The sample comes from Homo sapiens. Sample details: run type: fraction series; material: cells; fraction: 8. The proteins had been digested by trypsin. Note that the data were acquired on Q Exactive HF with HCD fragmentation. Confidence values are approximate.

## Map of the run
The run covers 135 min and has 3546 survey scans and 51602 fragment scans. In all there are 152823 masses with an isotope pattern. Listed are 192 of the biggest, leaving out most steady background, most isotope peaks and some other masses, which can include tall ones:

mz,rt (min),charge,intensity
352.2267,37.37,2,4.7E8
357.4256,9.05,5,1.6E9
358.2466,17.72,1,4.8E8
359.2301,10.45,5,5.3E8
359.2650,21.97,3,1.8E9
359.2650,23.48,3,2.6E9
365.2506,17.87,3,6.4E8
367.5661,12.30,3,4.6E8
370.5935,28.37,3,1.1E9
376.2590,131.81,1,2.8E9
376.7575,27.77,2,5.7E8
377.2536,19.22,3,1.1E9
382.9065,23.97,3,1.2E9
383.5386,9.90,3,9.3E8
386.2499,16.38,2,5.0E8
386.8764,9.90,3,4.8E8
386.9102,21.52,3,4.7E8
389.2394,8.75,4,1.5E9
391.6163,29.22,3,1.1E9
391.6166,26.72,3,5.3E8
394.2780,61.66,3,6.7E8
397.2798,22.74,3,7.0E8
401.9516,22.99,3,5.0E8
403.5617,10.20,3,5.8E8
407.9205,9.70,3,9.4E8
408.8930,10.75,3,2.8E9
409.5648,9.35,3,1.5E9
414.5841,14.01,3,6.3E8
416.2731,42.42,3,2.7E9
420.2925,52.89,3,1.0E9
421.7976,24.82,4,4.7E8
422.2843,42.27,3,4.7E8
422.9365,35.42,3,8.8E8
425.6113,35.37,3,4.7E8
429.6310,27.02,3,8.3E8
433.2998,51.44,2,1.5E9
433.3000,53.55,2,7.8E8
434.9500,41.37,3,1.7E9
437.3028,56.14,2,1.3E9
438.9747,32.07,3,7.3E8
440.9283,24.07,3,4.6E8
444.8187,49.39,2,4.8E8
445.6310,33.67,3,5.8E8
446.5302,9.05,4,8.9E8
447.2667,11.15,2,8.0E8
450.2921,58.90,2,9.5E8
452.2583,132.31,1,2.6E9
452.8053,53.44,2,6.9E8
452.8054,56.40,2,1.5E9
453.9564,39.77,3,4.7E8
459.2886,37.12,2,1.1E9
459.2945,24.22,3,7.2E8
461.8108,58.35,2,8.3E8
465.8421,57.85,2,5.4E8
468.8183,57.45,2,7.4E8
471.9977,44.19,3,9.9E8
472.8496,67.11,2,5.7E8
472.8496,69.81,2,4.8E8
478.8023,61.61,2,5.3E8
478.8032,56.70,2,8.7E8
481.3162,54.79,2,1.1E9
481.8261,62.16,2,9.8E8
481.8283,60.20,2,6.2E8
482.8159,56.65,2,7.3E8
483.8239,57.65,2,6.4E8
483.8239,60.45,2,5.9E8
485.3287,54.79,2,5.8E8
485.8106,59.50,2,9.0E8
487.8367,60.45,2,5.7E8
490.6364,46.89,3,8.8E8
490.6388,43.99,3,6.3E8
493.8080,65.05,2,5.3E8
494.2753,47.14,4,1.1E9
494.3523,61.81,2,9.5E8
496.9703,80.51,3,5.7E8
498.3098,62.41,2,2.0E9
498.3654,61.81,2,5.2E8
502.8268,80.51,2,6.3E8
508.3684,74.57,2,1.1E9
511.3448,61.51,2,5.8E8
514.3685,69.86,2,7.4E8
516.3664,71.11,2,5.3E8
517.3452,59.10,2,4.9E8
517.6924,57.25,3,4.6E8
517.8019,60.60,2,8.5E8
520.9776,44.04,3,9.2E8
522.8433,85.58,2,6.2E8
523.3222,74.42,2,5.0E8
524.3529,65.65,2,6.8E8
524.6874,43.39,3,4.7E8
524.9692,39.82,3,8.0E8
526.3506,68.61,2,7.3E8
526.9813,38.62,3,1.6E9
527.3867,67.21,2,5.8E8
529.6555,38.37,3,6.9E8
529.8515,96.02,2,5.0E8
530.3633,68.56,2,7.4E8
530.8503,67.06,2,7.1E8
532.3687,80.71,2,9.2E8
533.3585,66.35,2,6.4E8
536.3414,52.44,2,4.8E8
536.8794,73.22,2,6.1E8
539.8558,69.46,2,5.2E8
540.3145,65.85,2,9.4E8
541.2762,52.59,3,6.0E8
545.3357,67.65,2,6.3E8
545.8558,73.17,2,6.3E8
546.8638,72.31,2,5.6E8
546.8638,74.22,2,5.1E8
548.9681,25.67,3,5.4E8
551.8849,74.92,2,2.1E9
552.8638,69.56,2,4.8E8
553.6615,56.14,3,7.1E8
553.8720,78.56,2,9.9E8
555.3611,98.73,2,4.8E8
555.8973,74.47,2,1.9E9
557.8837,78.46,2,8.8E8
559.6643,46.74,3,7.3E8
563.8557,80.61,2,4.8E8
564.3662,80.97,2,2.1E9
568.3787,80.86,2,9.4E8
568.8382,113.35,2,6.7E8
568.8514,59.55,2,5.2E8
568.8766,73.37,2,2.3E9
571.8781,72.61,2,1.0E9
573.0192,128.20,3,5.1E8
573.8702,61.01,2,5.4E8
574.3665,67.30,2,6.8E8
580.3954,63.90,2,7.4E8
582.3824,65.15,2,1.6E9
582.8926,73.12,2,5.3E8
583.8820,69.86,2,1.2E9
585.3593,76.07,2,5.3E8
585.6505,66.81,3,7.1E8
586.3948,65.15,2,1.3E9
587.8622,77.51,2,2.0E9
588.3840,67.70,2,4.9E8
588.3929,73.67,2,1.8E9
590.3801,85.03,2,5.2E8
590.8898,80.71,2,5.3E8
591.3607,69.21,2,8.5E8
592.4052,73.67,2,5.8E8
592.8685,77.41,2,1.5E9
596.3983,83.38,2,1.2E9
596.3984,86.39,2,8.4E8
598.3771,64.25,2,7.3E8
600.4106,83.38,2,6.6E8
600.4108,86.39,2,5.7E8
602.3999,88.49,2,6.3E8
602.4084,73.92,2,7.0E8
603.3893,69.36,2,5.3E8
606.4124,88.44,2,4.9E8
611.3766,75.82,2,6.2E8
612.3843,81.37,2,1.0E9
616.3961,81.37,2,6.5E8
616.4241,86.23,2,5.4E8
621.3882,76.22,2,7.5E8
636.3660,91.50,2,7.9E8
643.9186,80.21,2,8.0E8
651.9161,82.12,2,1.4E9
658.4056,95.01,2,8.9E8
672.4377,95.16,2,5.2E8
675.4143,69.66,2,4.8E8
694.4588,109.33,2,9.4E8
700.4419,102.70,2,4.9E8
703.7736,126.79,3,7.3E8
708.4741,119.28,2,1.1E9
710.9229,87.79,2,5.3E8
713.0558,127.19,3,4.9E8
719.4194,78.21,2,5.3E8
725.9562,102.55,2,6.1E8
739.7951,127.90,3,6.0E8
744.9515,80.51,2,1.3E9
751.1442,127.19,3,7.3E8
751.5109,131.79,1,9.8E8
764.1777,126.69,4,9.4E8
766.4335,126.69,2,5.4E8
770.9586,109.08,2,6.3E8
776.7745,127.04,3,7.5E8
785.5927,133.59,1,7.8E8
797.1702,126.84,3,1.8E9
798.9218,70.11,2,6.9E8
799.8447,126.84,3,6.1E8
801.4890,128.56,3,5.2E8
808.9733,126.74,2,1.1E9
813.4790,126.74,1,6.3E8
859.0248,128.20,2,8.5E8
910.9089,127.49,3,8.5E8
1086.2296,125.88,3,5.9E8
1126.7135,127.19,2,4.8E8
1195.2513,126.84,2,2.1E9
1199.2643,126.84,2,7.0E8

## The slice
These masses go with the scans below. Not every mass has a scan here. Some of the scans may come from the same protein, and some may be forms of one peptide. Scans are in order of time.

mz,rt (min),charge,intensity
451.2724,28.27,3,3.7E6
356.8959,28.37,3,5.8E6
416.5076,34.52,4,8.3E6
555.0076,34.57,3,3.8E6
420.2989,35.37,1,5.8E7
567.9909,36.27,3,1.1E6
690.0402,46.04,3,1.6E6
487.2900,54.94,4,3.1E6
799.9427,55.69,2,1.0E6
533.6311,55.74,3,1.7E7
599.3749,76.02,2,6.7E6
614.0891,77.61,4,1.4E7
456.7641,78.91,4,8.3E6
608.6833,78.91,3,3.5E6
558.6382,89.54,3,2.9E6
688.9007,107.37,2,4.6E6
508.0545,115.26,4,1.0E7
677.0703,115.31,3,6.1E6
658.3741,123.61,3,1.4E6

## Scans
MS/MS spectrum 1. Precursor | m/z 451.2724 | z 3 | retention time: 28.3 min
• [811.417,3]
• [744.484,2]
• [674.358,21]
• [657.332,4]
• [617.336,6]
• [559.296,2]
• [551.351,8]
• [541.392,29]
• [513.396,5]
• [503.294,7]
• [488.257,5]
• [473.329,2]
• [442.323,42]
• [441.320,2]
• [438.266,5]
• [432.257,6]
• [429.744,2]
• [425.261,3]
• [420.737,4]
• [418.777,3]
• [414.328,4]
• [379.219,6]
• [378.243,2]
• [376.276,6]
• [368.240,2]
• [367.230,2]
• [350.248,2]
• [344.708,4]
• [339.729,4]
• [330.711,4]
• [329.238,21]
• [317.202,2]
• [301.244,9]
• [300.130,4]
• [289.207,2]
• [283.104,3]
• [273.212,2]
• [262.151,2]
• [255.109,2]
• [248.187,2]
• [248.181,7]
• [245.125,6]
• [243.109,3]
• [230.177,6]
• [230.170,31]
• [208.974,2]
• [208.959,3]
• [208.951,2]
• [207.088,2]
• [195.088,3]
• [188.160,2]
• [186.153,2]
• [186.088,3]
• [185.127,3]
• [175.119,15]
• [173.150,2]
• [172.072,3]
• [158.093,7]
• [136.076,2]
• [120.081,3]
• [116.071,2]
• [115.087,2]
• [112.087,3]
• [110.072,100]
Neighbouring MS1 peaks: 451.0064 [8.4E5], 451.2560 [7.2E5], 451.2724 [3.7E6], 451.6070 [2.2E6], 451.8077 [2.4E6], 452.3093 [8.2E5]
Top hit: [TMT6plex]-VLVHGNAGISR [high, 99%]
Protein: Serine/threonine/tyrosine-interacting protein (STYX, Q8WUJ0)
Peak assignments: {"y1": 175.119, "y2": 262.151, "y4": 432.257, "y5": 503.294, "y6": 617.336, "y7": 674.358, "y8": 811.417, "b1": 329.238, "b2": 442.323, "b3": 541.392, "b4²⁺": 339.729, "b5²⁺": 368.240, "b6²⁺": 425.261, "y1-NH3": 158.093, "y2-NH3": 245.125, "y7-NH3": 657.332, "a1": 301.244, "a2": 414.328, "a3": 513.396, "int GN": 172.072, "int NA": 186.088, "int HG": 195.088, "int GNA": 243.109, "int GNAG": 300.130, "immonium H": 110.072, "immonium R-NH3": 112.087, "cleaved tag": 230.170}

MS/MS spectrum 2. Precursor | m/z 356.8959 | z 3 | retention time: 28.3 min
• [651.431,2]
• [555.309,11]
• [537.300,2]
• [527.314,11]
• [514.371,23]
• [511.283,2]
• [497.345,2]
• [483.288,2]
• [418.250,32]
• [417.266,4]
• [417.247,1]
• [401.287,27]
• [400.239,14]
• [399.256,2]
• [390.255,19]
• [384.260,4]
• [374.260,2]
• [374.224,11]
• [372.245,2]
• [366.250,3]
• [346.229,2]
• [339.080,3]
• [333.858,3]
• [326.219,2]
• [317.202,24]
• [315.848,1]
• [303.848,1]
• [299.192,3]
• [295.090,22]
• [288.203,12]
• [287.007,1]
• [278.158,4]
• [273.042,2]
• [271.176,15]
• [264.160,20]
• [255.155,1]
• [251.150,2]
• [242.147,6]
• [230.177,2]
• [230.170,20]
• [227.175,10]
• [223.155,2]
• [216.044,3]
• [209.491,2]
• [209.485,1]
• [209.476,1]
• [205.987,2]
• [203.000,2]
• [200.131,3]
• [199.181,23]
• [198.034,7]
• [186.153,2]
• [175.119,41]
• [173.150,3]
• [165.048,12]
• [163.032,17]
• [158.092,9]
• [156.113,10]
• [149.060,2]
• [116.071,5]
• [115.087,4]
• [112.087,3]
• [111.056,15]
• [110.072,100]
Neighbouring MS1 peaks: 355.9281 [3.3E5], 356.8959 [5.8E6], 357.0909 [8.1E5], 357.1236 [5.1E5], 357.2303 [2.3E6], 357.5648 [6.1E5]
Top hit: [TMT6plex]-STHLLIR [high, 99%]
Protein: Histone H3-like centromeric protein A (CENPA, P49450)
Peak assignments: {"y1": 175.119, "y2": 288.203, "y3": 401.287, "y4": 514.371, "y5": 651.431, "y5²⁺": 326.219, "b1": 317.202, "b2": 418.250, "b3": 555.309, "b3²⁺": 278.158, "y1-NH3": 158.092, "y2-NH3": 271.176, "y3-NH3": 384.260, "y4-NH3": 497.345, "b2-H2O": 400.239, "b3-H2O": 537.300, "a2": 390.255, "a3": 527.314, "int LL-CO": 199.181, "int HL-CO": 223.155, "int LL": 227.175, "int HL": 251.150, "immonium H": 110.072, "immonium R-NH3": 112.087, "cleaved tag": 230.170}

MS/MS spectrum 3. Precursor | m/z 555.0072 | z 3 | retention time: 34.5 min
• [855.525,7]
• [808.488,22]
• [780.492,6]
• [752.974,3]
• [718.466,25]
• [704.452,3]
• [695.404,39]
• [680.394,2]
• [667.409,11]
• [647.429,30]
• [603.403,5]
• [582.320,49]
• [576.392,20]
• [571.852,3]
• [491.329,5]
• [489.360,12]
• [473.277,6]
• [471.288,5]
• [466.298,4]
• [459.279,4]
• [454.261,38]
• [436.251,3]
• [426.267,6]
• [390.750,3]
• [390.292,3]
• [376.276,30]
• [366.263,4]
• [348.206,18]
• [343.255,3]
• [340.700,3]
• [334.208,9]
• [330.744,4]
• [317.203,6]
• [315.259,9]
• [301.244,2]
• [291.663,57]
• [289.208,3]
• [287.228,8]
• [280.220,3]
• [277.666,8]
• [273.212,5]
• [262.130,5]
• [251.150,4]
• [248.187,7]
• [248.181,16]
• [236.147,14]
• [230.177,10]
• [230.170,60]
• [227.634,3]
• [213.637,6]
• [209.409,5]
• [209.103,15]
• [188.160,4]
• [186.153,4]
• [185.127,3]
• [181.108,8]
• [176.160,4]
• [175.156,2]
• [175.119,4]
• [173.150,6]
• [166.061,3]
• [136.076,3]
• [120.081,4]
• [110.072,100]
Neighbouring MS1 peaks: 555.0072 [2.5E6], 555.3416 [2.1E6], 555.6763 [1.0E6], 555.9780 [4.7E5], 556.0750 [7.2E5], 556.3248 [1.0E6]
Top hit: [TMT6plex]-SHQLIHAASLK[TMT6plex] [high, 99%]
Protein: Zinc finger CCCH-type antiviral protein 1-like (ZC3HAV1L, Q96H79)
Peak assignments: {"y1": 376.276, "y2": 489.360, "y3": 576.392, "y4": 647.429, "y5": 718.466, "y6": 855.525, "b1": 317.203, "b2": 454.261, "b2²⁺": 227.634, "b3": 582.320, "b3²⁺": 291.663, "b4": 695.404, "b4²⁺": 348.206, "b5": 808.488, "b6²⁺": 473.277, "b2-H2O": 436.251, "a1": 289.208, "a2": 426.267, "a4": 667.409, "a5": 780.492, "int HA-CO": 181.108, "int HA": 209.103, "int IH": 251.150, "immonium H": 110.072, "cleaved tag": 230.170}

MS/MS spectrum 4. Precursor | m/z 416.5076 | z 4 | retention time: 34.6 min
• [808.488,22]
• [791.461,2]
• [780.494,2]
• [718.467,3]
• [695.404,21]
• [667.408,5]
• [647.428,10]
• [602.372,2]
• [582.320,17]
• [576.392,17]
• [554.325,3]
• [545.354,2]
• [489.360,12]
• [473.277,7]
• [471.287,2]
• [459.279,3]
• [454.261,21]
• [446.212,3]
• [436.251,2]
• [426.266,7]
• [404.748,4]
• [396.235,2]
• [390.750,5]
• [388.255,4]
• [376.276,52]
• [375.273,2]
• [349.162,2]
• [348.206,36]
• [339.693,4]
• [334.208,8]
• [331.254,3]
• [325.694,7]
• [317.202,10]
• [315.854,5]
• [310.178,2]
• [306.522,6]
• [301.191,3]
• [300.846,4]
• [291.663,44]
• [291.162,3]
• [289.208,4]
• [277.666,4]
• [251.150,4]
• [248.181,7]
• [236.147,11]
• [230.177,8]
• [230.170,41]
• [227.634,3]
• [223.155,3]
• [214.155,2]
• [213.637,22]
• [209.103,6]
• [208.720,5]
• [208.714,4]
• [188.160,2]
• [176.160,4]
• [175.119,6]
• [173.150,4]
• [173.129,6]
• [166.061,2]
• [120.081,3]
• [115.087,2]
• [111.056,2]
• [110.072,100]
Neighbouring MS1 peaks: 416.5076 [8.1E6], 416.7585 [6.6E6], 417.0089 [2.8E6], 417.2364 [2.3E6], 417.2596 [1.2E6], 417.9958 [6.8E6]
The same neutral mass as scan 3, in a different charge state and at about the same time. The peaks in common include scan 3's b4²⁺, b5, b6²⁺, y1, y2, y3, y4 and y5.
Top hit: [TMT6plex]-SHQLIHAASLK[TMT6plex] [high, 99%]
Protein: Zinc finger CCCH-type antiviral protein 1-like (ZC3HAV1L, Q96H79)
Peak assignments: {"y1": 376.276, "y2": 489.360, "y3": 576.392, "y4": 647.428, "y5": 718.467, "b1": 317.202, "b2": 454.261, "b2²⁺": 227.634, "b3": 582.320, "b3²⁺": 291.663, "b4": 695.404, "b4²⁺": 348.206, "b5": 808.488, "b5²⁺": 404.748, "b6²⁺": 473.277, "b6³⁺": 315.854, "b2-H2O": 436.251, "b4-NH3²⁺": 339.693, "b5-NH3": 791.461, "b5-NH3²⁺": 396.235, "a1": 289.208, "a2": 426.266, "a3": 554.325, "a4": 667.408, "a5": 780.494, "int HA": 209.103, "int IH-CO": 223.155, "int IH": 251.150, "immonium H": 110.072, "cleaved tag": 230.170}

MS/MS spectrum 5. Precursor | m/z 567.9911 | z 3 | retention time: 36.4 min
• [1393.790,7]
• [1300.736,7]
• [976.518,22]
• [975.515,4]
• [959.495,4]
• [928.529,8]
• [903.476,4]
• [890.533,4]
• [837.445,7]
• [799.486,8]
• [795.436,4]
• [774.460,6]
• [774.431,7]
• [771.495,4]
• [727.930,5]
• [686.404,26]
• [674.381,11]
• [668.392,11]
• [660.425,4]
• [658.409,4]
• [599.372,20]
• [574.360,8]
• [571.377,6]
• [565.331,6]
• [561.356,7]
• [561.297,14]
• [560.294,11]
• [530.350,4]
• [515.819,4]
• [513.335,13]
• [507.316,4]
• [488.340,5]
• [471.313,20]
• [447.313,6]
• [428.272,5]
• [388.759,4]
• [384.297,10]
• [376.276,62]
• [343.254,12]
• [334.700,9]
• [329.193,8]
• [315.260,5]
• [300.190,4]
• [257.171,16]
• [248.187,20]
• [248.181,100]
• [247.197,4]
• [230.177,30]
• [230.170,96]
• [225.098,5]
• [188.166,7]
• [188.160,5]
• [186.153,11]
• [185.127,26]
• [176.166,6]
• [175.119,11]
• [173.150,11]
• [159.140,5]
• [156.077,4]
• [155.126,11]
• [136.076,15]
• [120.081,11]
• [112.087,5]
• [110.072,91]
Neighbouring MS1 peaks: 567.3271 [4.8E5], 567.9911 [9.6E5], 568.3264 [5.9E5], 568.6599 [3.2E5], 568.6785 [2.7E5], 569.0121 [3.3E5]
Top hit: [TMT6plex]-LQQSLESSSHK[TMT6plex] [high, 99%]
Protein: Protein Daple (CCDC88C, Q9P219)
Peak assignments: {"y1": 376.276, "y2": 513.335, "y2²⁺": 257.171, "y5": 774.431, "y6": 903.476, "b1": 343.254, "b2": 471.313, "b3": 599.372, "b4": 686.404, "b5": 799.486, "b6": 928.529, "b4-H2O": 668.392, "a1": 315.260, "a3": 571.377, "a4": 658.409, "a5": 771.495, "immonium H": 110.072, "cleaved tag": 230.170}

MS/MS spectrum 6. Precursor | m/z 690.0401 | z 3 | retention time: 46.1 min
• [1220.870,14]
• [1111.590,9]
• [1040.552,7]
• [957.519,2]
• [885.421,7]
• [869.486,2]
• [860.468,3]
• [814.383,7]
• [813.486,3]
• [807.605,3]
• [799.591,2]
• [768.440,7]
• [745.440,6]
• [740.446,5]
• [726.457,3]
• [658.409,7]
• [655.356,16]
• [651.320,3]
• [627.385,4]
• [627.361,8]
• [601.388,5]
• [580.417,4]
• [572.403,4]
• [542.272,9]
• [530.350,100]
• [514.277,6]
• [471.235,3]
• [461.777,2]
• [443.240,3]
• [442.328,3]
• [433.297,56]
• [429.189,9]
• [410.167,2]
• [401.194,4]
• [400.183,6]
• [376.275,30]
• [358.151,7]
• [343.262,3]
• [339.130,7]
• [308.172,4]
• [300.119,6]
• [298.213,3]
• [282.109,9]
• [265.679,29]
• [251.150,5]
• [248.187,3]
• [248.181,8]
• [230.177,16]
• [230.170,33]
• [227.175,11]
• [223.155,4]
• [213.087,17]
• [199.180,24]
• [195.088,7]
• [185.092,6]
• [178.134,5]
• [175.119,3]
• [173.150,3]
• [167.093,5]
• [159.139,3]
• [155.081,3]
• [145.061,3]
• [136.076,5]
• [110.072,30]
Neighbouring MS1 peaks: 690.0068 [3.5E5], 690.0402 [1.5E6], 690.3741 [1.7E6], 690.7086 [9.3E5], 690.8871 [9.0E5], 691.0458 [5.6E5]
Top hit: LIAYGHITGNAPDSGAPGK[TMT6plex] [high, 99%]
Protein: Brefeldin A-inhibited guanine nucleotide-exchange protein 2 (ARFGEF2, Q9Y6D5)
Peak assignments: {"y1": 376.275, "y2": 433.297, "y3": 530.350, "y3²⁺": 265.679, "y4": 601.388, "y5": 658.409, "y6": 745.440, "y7": 860.468, "y8": 957.519, "b2": 227.175, "b3": 298.213, "b6": 655.356, "b7": 768.440, "b8": 869.486, "b10": 1040.552, "b11": 1111.590, "a2": 199.180, "a6": 627.361, "a7": 740.446, "int SG": 145.061, "int PG": 155.081, "int GH-CO": 167.093, "int PD-CO": 185.092, "int GH": 195.088, "int PD": 213.087, "int HI-CO": 223.155, "int HI": 251.150, "int PDS-H2O": 282.109, "int PDS": 300.119, "int GHI": 308.172, "int YGH": 358.151, "int AYGH": 429.189, "int YGHI": 471.235, "immonium H": 110.072, "immonium Y": 136.076, "cleaved tag": 230.170}

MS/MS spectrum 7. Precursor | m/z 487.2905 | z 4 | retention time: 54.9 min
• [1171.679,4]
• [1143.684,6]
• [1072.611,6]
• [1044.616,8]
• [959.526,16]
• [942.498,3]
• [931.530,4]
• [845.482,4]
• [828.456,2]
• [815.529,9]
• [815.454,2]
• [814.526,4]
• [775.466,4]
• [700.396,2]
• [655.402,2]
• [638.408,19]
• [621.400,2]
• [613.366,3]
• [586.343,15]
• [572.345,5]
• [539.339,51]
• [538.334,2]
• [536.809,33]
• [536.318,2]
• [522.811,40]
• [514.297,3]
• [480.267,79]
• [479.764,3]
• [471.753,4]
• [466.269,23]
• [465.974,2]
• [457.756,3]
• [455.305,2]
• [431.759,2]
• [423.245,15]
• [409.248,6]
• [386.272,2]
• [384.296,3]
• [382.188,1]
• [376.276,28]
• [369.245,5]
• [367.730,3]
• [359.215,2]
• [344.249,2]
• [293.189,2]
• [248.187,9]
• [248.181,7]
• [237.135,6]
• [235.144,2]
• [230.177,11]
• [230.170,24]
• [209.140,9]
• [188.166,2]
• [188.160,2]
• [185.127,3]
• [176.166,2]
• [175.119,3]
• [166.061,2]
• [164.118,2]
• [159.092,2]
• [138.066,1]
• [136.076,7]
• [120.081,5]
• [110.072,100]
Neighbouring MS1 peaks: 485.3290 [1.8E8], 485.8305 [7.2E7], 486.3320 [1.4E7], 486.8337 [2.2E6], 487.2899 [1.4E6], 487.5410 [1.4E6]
Top hit: [TMT6plex]-RPFSQNLVHVYK[TMT6plex] [high, 99%]
Protein: Neurobeachin-like protein 2 (NBEAL2, Q6ZNJ1)
Peak assignments: {"y1": 376.276, "y2": 539.339, "y3": 638.408, "y4": 775.466, "b1": 386.272, "b4²⁺": 359.215, "b5": 845.482, "b5²⁺": 423.245, "b6": 959.526, "b6²⁺": 480.267, "b7": 1072.611, "b7²⁺": 536.809, "b8": 1171.679, "b8²⁺": 586.343, "b3-NH3": 613.366, "b4-NH3": 700.396, "b5-NH3": 828.456, "b6-NH3": 942.498, "b6-NH3²⁺": 471.753, "a6": 931.530, "a7": 1044.616, "a8": 1143.684, "int VH-CO": 209.140, "int VH": 237.135, "immonium H": 110.072, "immonium F": 120.081, "immonium Y": 136.076, "cleaved tag": 230.170}

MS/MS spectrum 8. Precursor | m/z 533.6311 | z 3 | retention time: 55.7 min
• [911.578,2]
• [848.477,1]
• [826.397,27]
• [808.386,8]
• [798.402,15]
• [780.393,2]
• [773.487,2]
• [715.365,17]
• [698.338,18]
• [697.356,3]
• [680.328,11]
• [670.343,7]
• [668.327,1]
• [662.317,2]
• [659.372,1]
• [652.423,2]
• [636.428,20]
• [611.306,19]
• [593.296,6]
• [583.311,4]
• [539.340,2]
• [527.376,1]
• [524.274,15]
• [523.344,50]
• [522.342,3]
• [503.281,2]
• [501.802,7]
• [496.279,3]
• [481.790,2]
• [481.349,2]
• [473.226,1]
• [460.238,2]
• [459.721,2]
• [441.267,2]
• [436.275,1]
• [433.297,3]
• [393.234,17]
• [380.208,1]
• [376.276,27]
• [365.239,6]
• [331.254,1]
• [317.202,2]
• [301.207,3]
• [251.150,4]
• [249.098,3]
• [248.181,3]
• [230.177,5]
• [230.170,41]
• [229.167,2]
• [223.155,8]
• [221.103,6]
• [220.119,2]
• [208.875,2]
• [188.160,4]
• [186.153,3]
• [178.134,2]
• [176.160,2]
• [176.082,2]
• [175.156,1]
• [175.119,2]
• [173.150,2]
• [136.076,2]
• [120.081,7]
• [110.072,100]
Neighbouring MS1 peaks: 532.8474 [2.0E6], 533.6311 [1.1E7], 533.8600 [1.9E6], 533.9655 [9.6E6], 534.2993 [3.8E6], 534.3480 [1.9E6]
Top hit: [TMT6plex]-YMSSQHLFK[TMT6plex] [high, 99%]
Protein: Brefeldin A-inhibited guanine nucleotide-exchange protein 2 (ARFGEF2, Q9Y6D5)
Peak assignments: {"y1": 376.276, "y2": 523.344, "y3": 636.428, "y4": 773.487, "b1": 393.234, "b2": 524.274, "b3": 611.306, "b4": 698.338, "b5": 826.397, "b3-H2O": 593.296, "b4-H2O": 680.328, "b5-H2O": 808.386, "b6-H2O²⁺": 473.226, "a1": 365.239, "a2": 496.279, "a3": 583.311, "a4": 670.343, "a5": 798.402, "int HL-CO": 223.155, "int HL": 251.150, "immonium H": 110.072, "immonium F": 120.081, "immonium Y": 136.076, "cleaved tag": 230.170}

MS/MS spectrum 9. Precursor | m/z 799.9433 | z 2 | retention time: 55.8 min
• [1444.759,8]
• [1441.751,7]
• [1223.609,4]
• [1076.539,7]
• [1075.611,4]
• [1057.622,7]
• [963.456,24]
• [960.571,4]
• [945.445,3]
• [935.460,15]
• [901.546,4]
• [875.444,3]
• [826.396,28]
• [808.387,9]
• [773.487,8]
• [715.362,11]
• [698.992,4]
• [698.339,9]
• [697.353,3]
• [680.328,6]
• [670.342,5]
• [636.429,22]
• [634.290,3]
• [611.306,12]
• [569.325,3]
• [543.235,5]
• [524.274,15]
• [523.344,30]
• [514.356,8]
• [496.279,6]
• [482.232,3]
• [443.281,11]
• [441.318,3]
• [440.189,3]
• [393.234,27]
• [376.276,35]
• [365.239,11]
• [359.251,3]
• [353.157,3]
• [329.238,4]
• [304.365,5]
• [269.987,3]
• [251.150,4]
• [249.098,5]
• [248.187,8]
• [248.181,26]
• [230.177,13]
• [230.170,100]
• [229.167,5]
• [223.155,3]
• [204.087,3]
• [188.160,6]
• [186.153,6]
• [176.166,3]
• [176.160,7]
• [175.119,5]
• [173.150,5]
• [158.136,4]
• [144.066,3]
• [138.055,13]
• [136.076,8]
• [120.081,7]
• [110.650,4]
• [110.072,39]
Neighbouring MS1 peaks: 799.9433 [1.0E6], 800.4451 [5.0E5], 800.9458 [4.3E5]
Same neutral mass as scan 8, at another charge and at about the same time. Recurring here: that scan's b2, b3, b4, b5, y1, y2, y3 and y4.
Top hit: [TMT6plex]-YMSSQHLFK[TMT6plex] [high, 99%]
Protein: Brefeldin A-inhibited guanine nucleotide-exchange protein 2 (ARFGEF2, Q9Y6D5)
Peak assignments: {"y1": 376.276, "y2": 523.344, "y3": 636.429, "y4": 773.487, "y5": 901.546, "y7": 1075.611, "b1": 393.234, "b2": 524.274, "b3": 611.306, "b4": 698.339, "b5": 826.396, "b6": 963.456, "b6²⁺": 482.232, "b7": 1076.539, "b8": 1223.609, "y1-NH3": 359.251, "b4-H2O": 680.328, "b5-H2O": 808.387, "b6-H2O": 945.445, "a1": 365.239, "a2": 496.279, "a4": 670.342, "a6": 935.460, "int HL-CO": 223.155, "int HL": 251.150, "int SQH": 353.157, "int SSQH": 440.189, "immonium H": 110.072, "immonium F": 120.081, "immonium Y": 136.076, "cleaved tag": 230.170}

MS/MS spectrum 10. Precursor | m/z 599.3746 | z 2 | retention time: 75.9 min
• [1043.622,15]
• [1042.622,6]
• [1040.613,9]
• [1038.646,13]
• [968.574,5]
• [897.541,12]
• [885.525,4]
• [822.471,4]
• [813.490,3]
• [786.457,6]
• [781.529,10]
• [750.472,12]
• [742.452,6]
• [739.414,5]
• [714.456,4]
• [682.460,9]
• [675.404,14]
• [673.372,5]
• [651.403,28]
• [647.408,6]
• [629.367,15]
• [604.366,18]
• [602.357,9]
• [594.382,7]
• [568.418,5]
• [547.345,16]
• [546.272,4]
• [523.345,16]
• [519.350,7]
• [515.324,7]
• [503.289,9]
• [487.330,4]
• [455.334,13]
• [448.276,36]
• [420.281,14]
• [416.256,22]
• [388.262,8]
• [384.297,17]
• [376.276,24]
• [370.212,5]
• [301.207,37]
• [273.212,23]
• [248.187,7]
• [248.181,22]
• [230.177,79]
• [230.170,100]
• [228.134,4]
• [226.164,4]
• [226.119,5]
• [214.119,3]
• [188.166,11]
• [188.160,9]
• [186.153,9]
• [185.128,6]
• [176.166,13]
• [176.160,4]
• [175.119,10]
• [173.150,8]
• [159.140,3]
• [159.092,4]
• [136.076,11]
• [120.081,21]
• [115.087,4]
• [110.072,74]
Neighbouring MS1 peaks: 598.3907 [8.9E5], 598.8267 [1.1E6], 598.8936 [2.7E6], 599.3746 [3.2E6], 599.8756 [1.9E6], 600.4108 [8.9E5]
Top hit: [TMT6plex]-AFVGAFK[TMT6plex] [high, 99%]
Protein: Neurobeachin-like protein 2 (NBEAL2, Q6ZNJ1)
Peak assignments: {"y1": 376.276, "y2": 523.345, "y3": 594.382, "y4": 651.403, "y5": 750.472, "y6": 897.541, "b1": 301.207, "b2": 448.276, "b3": 547.345, "b4": 604.366, "b5": 675.404, "b6": 822.471, "a1": 273.212, "a2": 420.281, "a3": 519.350, "a5": 647.408, "int VGA": 228.134, "immonium F": 120.081, "cleaved tag": 230.170}

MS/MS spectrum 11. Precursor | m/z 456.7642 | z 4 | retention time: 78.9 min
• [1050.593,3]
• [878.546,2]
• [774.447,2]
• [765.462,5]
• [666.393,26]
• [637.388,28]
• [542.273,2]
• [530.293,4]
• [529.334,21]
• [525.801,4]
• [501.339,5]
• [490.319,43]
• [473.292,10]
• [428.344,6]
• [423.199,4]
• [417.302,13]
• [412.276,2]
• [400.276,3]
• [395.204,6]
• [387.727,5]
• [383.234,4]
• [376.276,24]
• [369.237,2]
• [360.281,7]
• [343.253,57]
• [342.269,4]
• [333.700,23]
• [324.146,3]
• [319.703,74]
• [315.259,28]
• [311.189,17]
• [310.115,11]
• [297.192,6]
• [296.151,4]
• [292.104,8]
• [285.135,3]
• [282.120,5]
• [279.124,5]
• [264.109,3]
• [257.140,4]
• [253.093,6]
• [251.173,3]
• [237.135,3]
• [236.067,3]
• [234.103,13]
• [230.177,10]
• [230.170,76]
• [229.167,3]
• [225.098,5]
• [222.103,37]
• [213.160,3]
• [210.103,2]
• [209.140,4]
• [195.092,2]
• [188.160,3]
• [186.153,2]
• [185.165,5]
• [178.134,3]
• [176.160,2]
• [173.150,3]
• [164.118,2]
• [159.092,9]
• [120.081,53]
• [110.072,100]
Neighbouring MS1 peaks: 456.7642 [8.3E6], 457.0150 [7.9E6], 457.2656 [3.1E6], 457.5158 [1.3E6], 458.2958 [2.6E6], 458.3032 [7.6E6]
Top hit: [TMT6plex]-IWHVIGDHFNK[TMT6plex] [high, 99%]
Protein: Brefeldin A-inhibited guanine nucleotide-exchange protein 2 (ARFGEF2, Q9Y6D5)
Peak assignments: {"y1": 376.276, "y2": 490.319, "y3": 637.388, "y4": 774.447, "y4²⁺": 387.727, "y7²⁺": 530.293, "b1": 343.253, "b2": 529.334, "b3": 666.393, "b3²⁺": 333.700, "b4": 765.462, "b4²⁺": 383.234, "b5": 878.546, "b7": 1050.593, "b7²⁺": 525.801, "y2-NH3": 473.292, "a1": 315.259, "a2": 501.339, "int VI-CO": 185.165, "int HV-CO": 209.140, "int VI": 213.160, "int DH-CO": 225.098, "int HV": 237.135, "int DH": 253.093, "int HF-CO": 257.140, "int HF": 285.135, "int WH-CO": 296.151, "int GDH": 310.115, "int WH": 324.146, "int IGDH": 423.199, "immonium H": 110.072, "immonium F": 120.081, "immonium W": 159.092, "cleaved tag": 230.170}

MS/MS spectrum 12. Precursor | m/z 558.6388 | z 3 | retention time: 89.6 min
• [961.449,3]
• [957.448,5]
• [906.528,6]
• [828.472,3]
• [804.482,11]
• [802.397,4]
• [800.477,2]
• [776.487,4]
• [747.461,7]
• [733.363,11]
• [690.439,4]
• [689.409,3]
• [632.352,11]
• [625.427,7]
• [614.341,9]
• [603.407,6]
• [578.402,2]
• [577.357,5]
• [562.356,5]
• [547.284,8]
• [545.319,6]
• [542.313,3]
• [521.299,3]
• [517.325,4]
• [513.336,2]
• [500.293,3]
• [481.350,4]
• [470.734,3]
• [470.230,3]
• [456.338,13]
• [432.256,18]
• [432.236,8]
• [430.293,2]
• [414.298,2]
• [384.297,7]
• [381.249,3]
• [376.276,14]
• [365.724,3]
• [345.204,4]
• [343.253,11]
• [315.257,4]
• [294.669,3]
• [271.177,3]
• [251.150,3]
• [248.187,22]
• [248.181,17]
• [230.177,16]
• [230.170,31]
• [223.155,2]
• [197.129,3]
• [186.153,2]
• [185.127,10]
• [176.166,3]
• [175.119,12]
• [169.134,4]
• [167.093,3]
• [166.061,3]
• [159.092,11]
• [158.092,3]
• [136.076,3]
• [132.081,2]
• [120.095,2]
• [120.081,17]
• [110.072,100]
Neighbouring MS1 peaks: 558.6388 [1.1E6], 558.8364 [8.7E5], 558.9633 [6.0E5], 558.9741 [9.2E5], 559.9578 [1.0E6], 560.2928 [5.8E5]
Top hit: [TMT6plex]-LLFSGGHWDGSLR [high, 99%]
Protein: Neurobeachin-like protein 2 (NBEAL2, Q6ZNJ1)
Peak assignments: {"y1": 175.119, "y4": 432.256, "y5": 547.284, "y6": 733.363, "b1": 343.253, "b2": 456.338, "b3": 603.407, "b4": 690.439, "b5": 747.461, "b6": 804.482, "y1-NH3": 158.092, "y2-NH3": 271.177, "a1": 315.257, "a6": 776.487, "immonium H": 110.072, "immonium F": 120.081, "immonium W": 159.092, "cleaved tag": 230.170}

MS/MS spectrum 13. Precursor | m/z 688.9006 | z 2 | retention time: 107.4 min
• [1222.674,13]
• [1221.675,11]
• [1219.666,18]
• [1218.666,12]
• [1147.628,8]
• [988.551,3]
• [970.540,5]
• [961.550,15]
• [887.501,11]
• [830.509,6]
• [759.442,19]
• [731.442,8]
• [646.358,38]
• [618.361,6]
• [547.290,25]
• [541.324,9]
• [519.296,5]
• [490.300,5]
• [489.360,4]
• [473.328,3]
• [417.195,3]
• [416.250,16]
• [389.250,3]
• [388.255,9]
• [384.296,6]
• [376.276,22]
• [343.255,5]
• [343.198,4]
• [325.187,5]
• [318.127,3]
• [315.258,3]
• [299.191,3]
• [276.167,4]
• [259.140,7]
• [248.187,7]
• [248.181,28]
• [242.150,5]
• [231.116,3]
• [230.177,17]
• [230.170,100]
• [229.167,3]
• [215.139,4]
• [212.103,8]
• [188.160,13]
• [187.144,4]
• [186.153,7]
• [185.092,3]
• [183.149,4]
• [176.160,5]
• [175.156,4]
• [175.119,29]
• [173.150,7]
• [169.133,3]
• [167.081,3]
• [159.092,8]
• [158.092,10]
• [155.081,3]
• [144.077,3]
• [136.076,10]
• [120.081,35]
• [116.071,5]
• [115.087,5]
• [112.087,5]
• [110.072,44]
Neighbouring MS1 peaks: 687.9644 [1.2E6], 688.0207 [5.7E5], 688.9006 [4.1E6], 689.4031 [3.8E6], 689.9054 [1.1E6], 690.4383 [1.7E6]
Top hit: [TMT6plex]-WMVIQTLTR [high, 99%]
Protein: Brefeldin A-inhibited guanine nucleotide-exchange protein 2 (ARFGEF2, Q9Y6D5) (or a close relative)
Peak assignments: {"y1": 175.119, "y2": 276.167, "y3": 389.250, "y4": 490.300, "y5": 618.361, "y6": 731.442, "y7": 830.509, "y8": 961.550, "b1": 416.250, "b2": 547.290, "b3": 646.358, "b4": 759.442, "b5": 887.501, "b6": 988.551, "y1-NH3": 158.092, "y2-NH3": 259.140, "b6-H2O": 970.540, "a1": 388.255, "a2": 519.296, "int IQT-H2O": 325.187, "int IQT": 343.198, "immonium R-NH3": 112.087, "immonium W": 159.092, "cleaved tag": 230.170}

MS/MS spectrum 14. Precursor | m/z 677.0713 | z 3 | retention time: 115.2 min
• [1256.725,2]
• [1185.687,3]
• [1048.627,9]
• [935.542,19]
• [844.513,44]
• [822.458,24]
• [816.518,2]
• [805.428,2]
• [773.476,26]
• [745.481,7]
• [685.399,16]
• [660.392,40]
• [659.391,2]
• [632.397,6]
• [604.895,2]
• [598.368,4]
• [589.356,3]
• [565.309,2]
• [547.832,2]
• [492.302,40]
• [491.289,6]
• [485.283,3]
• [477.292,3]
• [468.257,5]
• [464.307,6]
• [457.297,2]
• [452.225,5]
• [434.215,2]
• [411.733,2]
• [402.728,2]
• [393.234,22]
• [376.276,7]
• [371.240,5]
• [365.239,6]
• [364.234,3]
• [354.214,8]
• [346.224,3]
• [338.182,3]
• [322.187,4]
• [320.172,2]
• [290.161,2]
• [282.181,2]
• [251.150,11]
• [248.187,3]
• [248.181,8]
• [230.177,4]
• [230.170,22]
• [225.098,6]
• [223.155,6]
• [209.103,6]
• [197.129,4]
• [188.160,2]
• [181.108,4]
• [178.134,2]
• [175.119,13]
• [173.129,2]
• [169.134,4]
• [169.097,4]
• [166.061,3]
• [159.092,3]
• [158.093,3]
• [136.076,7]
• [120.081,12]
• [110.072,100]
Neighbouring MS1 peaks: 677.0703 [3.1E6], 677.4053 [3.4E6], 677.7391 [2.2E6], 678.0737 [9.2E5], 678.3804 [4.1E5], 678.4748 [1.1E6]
Top hit: [TMT6plex]-YVPAIAHLIHSLNPVR [high, 99%]
Protein: Probable serine carboxypeptidase CPVL (CPVL, Q9H3G5)
Peak assignments: {"y1": 175.119, "y3": 371.240, "y4": 485.283, "y5": 598.368, "y6": 685.399, "y7": 822.458, "y7²⁺": 411.733, "y8": 935.542, "y9": 1048.627, "y10": 1185.687, "y11": 1256.725, "b1": 393.234, "b2": 492.302, "b3": 589.356, "b4": 660.392, "b5": 773.476, "b6": 844.513, "b7²⁺": 491.289, "b8²⁺": 547.832, "y1-NH3": 158.093, "y3-NH3": 354.214, "y4-NH3": 468.257, "y7-NH3": 805.428, "y7-H2O²⁺": 402.728, "a1": 365.239, "a2": 464.307, "a4": 632.397, "a5": 745.481, "a6": 816.518, "int PA": 169.097, "int VP-CO": 169.134, "int AH-CO": 181.108, "int VP": 197.129, "int AH": 209.103, "int HL-CO": 223.155, "int HS": 225.098, "int HL": 251.150, "int PAI": 282.181, "int IHS-H2O": 320.172, "int IAH": 322.187, "int IHS": 338.182, "int HLI": 364.234, "int HSLN": 452.225, "immonium H": 110.072, "immonium Y": 136.076, "cleaved tag": 230.170}

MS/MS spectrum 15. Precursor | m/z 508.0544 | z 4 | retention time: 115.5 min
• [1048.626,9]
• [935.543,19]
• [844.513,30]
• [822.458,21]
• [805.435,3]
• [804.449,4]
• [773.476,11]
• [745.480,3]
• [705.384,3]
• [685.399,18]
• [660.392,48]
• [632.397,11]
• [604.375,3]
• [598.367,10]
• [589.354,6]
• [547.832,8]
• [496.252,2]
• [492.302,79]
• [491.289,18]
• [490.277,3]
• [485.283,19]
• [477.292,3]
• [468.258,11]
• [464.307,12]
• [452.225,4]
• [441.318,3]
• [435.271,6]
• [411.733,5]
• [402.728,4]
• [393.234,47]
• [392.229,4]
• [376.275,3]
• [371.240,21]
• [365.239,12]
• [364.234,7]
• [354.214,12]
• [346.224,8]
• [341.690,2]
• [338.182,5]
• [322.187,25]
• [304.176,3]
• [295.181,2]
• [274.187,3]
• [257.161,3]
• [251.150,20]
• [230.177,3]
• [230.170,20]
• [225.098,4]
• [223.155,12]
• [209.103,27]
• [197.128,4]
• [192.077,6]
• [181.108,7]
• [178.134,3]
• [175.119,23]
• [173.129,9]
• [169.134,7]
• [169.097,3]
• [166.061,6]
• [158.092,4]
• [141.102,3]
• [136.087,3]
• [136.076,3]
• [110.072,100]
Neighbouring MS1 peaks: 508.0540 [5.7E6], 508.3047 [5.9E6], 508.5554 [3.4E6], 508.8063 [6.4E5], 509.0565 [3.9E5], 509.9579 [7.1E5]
Same neutral mass as scan 14, in a different charge state and at about the same time. The peaks in common include that scan's y3, y4, y5, y6, y7, y7²⁺, y8 and y9.
Top hit: [TMT6plex]-YVPAIAHLIHSLNPVR [high, 99%]
Protein: Probable serine carboxypeptidase CPVL (CPVL, Q9H3G5)
Peak assignments: {"y1": 175.119, "y2": 274.187, "y3": 371.240, "y4": 485.283, "y5": 598.367, "y6": 685.399, "y7": 822.458, "y7²⁺": 411.733, "y8": 935.543, "y9": 1048.626, "b1": 393.234, "b2": 492.302, "b3": 589.354, "b4": 660.392, "b5": 773.476, "b6": 844.513, "b7²⁺": 491.289, "b8²⁺": 547.832, "b9²⁺": 604.375, "y1-NH3": 158.092, "y2-NH3": 257.161, "y3-NH3": 354.214, "y4-NH3": 468.258, "y7-H2O": 804.449, "y7-NH3": 805.435, "y7-H2O²⁺": 402.728, "a1": 365.239, "a2": 464.307, "a4": 632.397, "a5": 745.480, "int PA-CO": 141.102, "int PA": 169.097, "int VP-CO": 169.134, "int AH-CO": 181.108, "int VP": 197.128, "int AH": 209.103, "int HL-CO": 223.155, "int HS": 225.098, "int HL": 251.150, "int IAH": 322.187, "int IHS": 338.182, "int HLI": 364.234, "int IAHL": 435.271, "int HSLN": 452.225, "int PAIAH": 490.277, "immonium H": 110.072, "immonium Y": 136.076, "cleaved tag": 230.170}

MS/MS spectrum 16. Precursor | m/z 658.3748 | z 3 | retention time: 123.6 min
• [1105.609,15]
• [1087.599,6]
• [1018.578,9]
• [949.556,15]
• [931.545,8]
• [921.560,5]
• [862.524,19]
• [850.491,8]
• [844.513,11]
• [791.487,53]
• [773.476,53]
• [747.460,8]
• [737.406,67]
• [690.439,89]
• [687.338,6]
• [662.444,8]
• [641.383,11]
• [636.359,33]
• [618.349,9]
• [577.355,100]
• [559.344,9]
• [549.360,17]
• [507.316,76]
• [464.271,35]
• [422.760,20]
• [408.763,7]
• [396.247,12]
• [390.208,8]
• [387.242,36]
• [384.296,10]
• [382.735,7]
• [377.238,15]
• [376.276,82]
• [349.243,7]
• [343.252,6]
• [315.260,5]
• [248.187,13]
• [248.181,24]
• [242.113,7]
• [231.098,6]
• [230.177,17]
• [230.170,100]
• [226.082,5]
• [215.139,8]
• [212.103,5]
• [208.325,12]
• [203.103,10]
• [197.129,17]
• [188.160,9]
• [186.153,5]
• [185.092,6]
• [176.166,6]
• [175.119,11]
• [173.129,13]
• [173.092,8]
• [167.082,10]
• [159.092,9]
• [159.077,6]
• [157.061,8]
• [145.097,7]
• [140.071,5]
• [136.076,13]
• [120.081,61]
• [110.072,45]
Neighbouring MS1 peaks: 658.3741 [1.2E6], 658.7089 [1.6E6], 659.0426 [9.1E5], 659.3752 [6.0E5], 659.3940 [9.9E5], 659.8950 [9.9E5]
Top hit: [TMT6plex]-FSLLTASSSITEMK[TMT6plex] [high, 99%]
Protein: Brefeldin A-inhibited guanine nucleotide-exchange protein 2 (ARFGEF2, Q9Y6D5)
Peak assignments: {"y1": 376.276, "y2": 507.316, "y3": 636.359, "y4": 737.406, "y5": 850.491, "b1": 377.238, "b2": 464.271, "b3": 577.355, "b4": 690.439, "b5": 791.487, "b6": 862.524, "b7": 949.556, "y3-H2O": 618.349, "b3-H2O": 559.344, "b5-H2O": 773.476, "b6-H2O": 844.513, "b7-H2O": 931.545, "b8-H2O": 1018.578, "b9-H2O": 1105.609, "a1": 349.243, "a3": 549.360, "a4": 662.444, "a7": 921.560, "int TA-CO": 145.097, "int AS": 159.077, "int TA": 173.092, "int LT-H2O": 197.129, "int TE-CO": 203.103, "int LT": 215.139, "int TE": 231.098, "immonium F": 120.081, "cleaved tag": 230.170}

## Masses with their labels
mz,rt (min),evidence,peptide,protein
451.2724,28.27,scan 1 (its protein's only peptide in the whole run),[TMT6plex]-VLVHGNAGISR,STYX (rests on one peptide)
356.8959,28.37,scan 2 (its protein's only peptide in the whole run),[TMT6plex]-STHLLIR,CENPA (rests on one peptide)
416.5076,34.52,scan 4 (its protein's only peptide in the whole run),[TMT6plex]-SHQLIHAASLK[TMT6plex],ZC3HAV1L (rests on one peptide)
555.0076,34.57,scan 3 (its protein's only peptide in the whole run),[TMT6plex]-SHQLIHAASLK[TMT6plex],ZC3HAV1L (rests on one peptide)
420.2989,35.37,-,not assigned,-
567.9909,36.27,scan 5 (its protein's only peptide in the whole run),[TMT6plex]-LQQSLESSSHK[TMT6plex],CCDC88C (rests on one peptide)
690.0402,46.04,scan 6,LIAYGHITGNAPDSGAPGK[TMT6plex],ARFGEF2
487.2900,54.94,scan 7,[TMT6plex]-RPFSQNLVHVYK[TMT6plex],NBEAL2
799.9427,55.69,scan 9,[TMT6plex]-YMSSQHLFK[TMT6plex],ARFGEF2
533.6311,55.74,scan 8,[TMT6plex]-YMSSQHLFK[TMT6plex],ARFGEF2
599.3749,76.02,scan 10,[TMT6plex]-AFVGAFK[TMT6plex],NBEAL2
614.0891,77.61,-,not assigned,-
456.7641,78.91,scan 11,[TMT6plex]-IWHVIGDHFNK[TMT6plex],ARFGEF2
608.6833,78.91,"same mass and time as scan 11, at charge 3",[TMT6plex]-IWHVIGDHFNK[TMT6plex],ARFGEF2
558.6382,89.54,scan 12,[TMT6plex]-LLFSGGHWDGSLR,NBEAL2
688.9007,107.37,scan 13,[TMT6plex]-WMVIQTLTR,ARFGEF2 (or a close relative)
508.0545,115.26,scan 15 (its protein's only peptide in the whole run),[TMT6plex]-YVPAIAHLIHSLNPVR,CPVL (rests on one peptide)
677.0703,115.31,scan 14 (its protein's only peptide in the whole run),[TMT6plex]-YVPAIAHLIHSLNPVR,CPVL (rests on one peptide)
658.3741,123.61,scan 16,[TMT6plex]-FSLLTASSSITEMK[TMT6plex],ARFGEF2

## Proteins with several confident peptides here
- Scans 6, 8, 9, 11, 13 and 16: 5 peptides of Brefeldin A-inhibited guanine nucleotide-exchange protein 2 (ARFGEF2, Q9Y6D5). These scans cover residues 94-112, 497-505, 951-964, 1134-1144 and 1605-1613 of its 1785 residues. 1 of the peptides could also come from a close relative.
- Scans 7, 10 and 12: 3 peptides of Neurobeachin-like protein 2 (NBEAL2, Q6ZNJ1). These scans cover residues 29-35, 689-700 and 2473-2485 of its 2754 residues.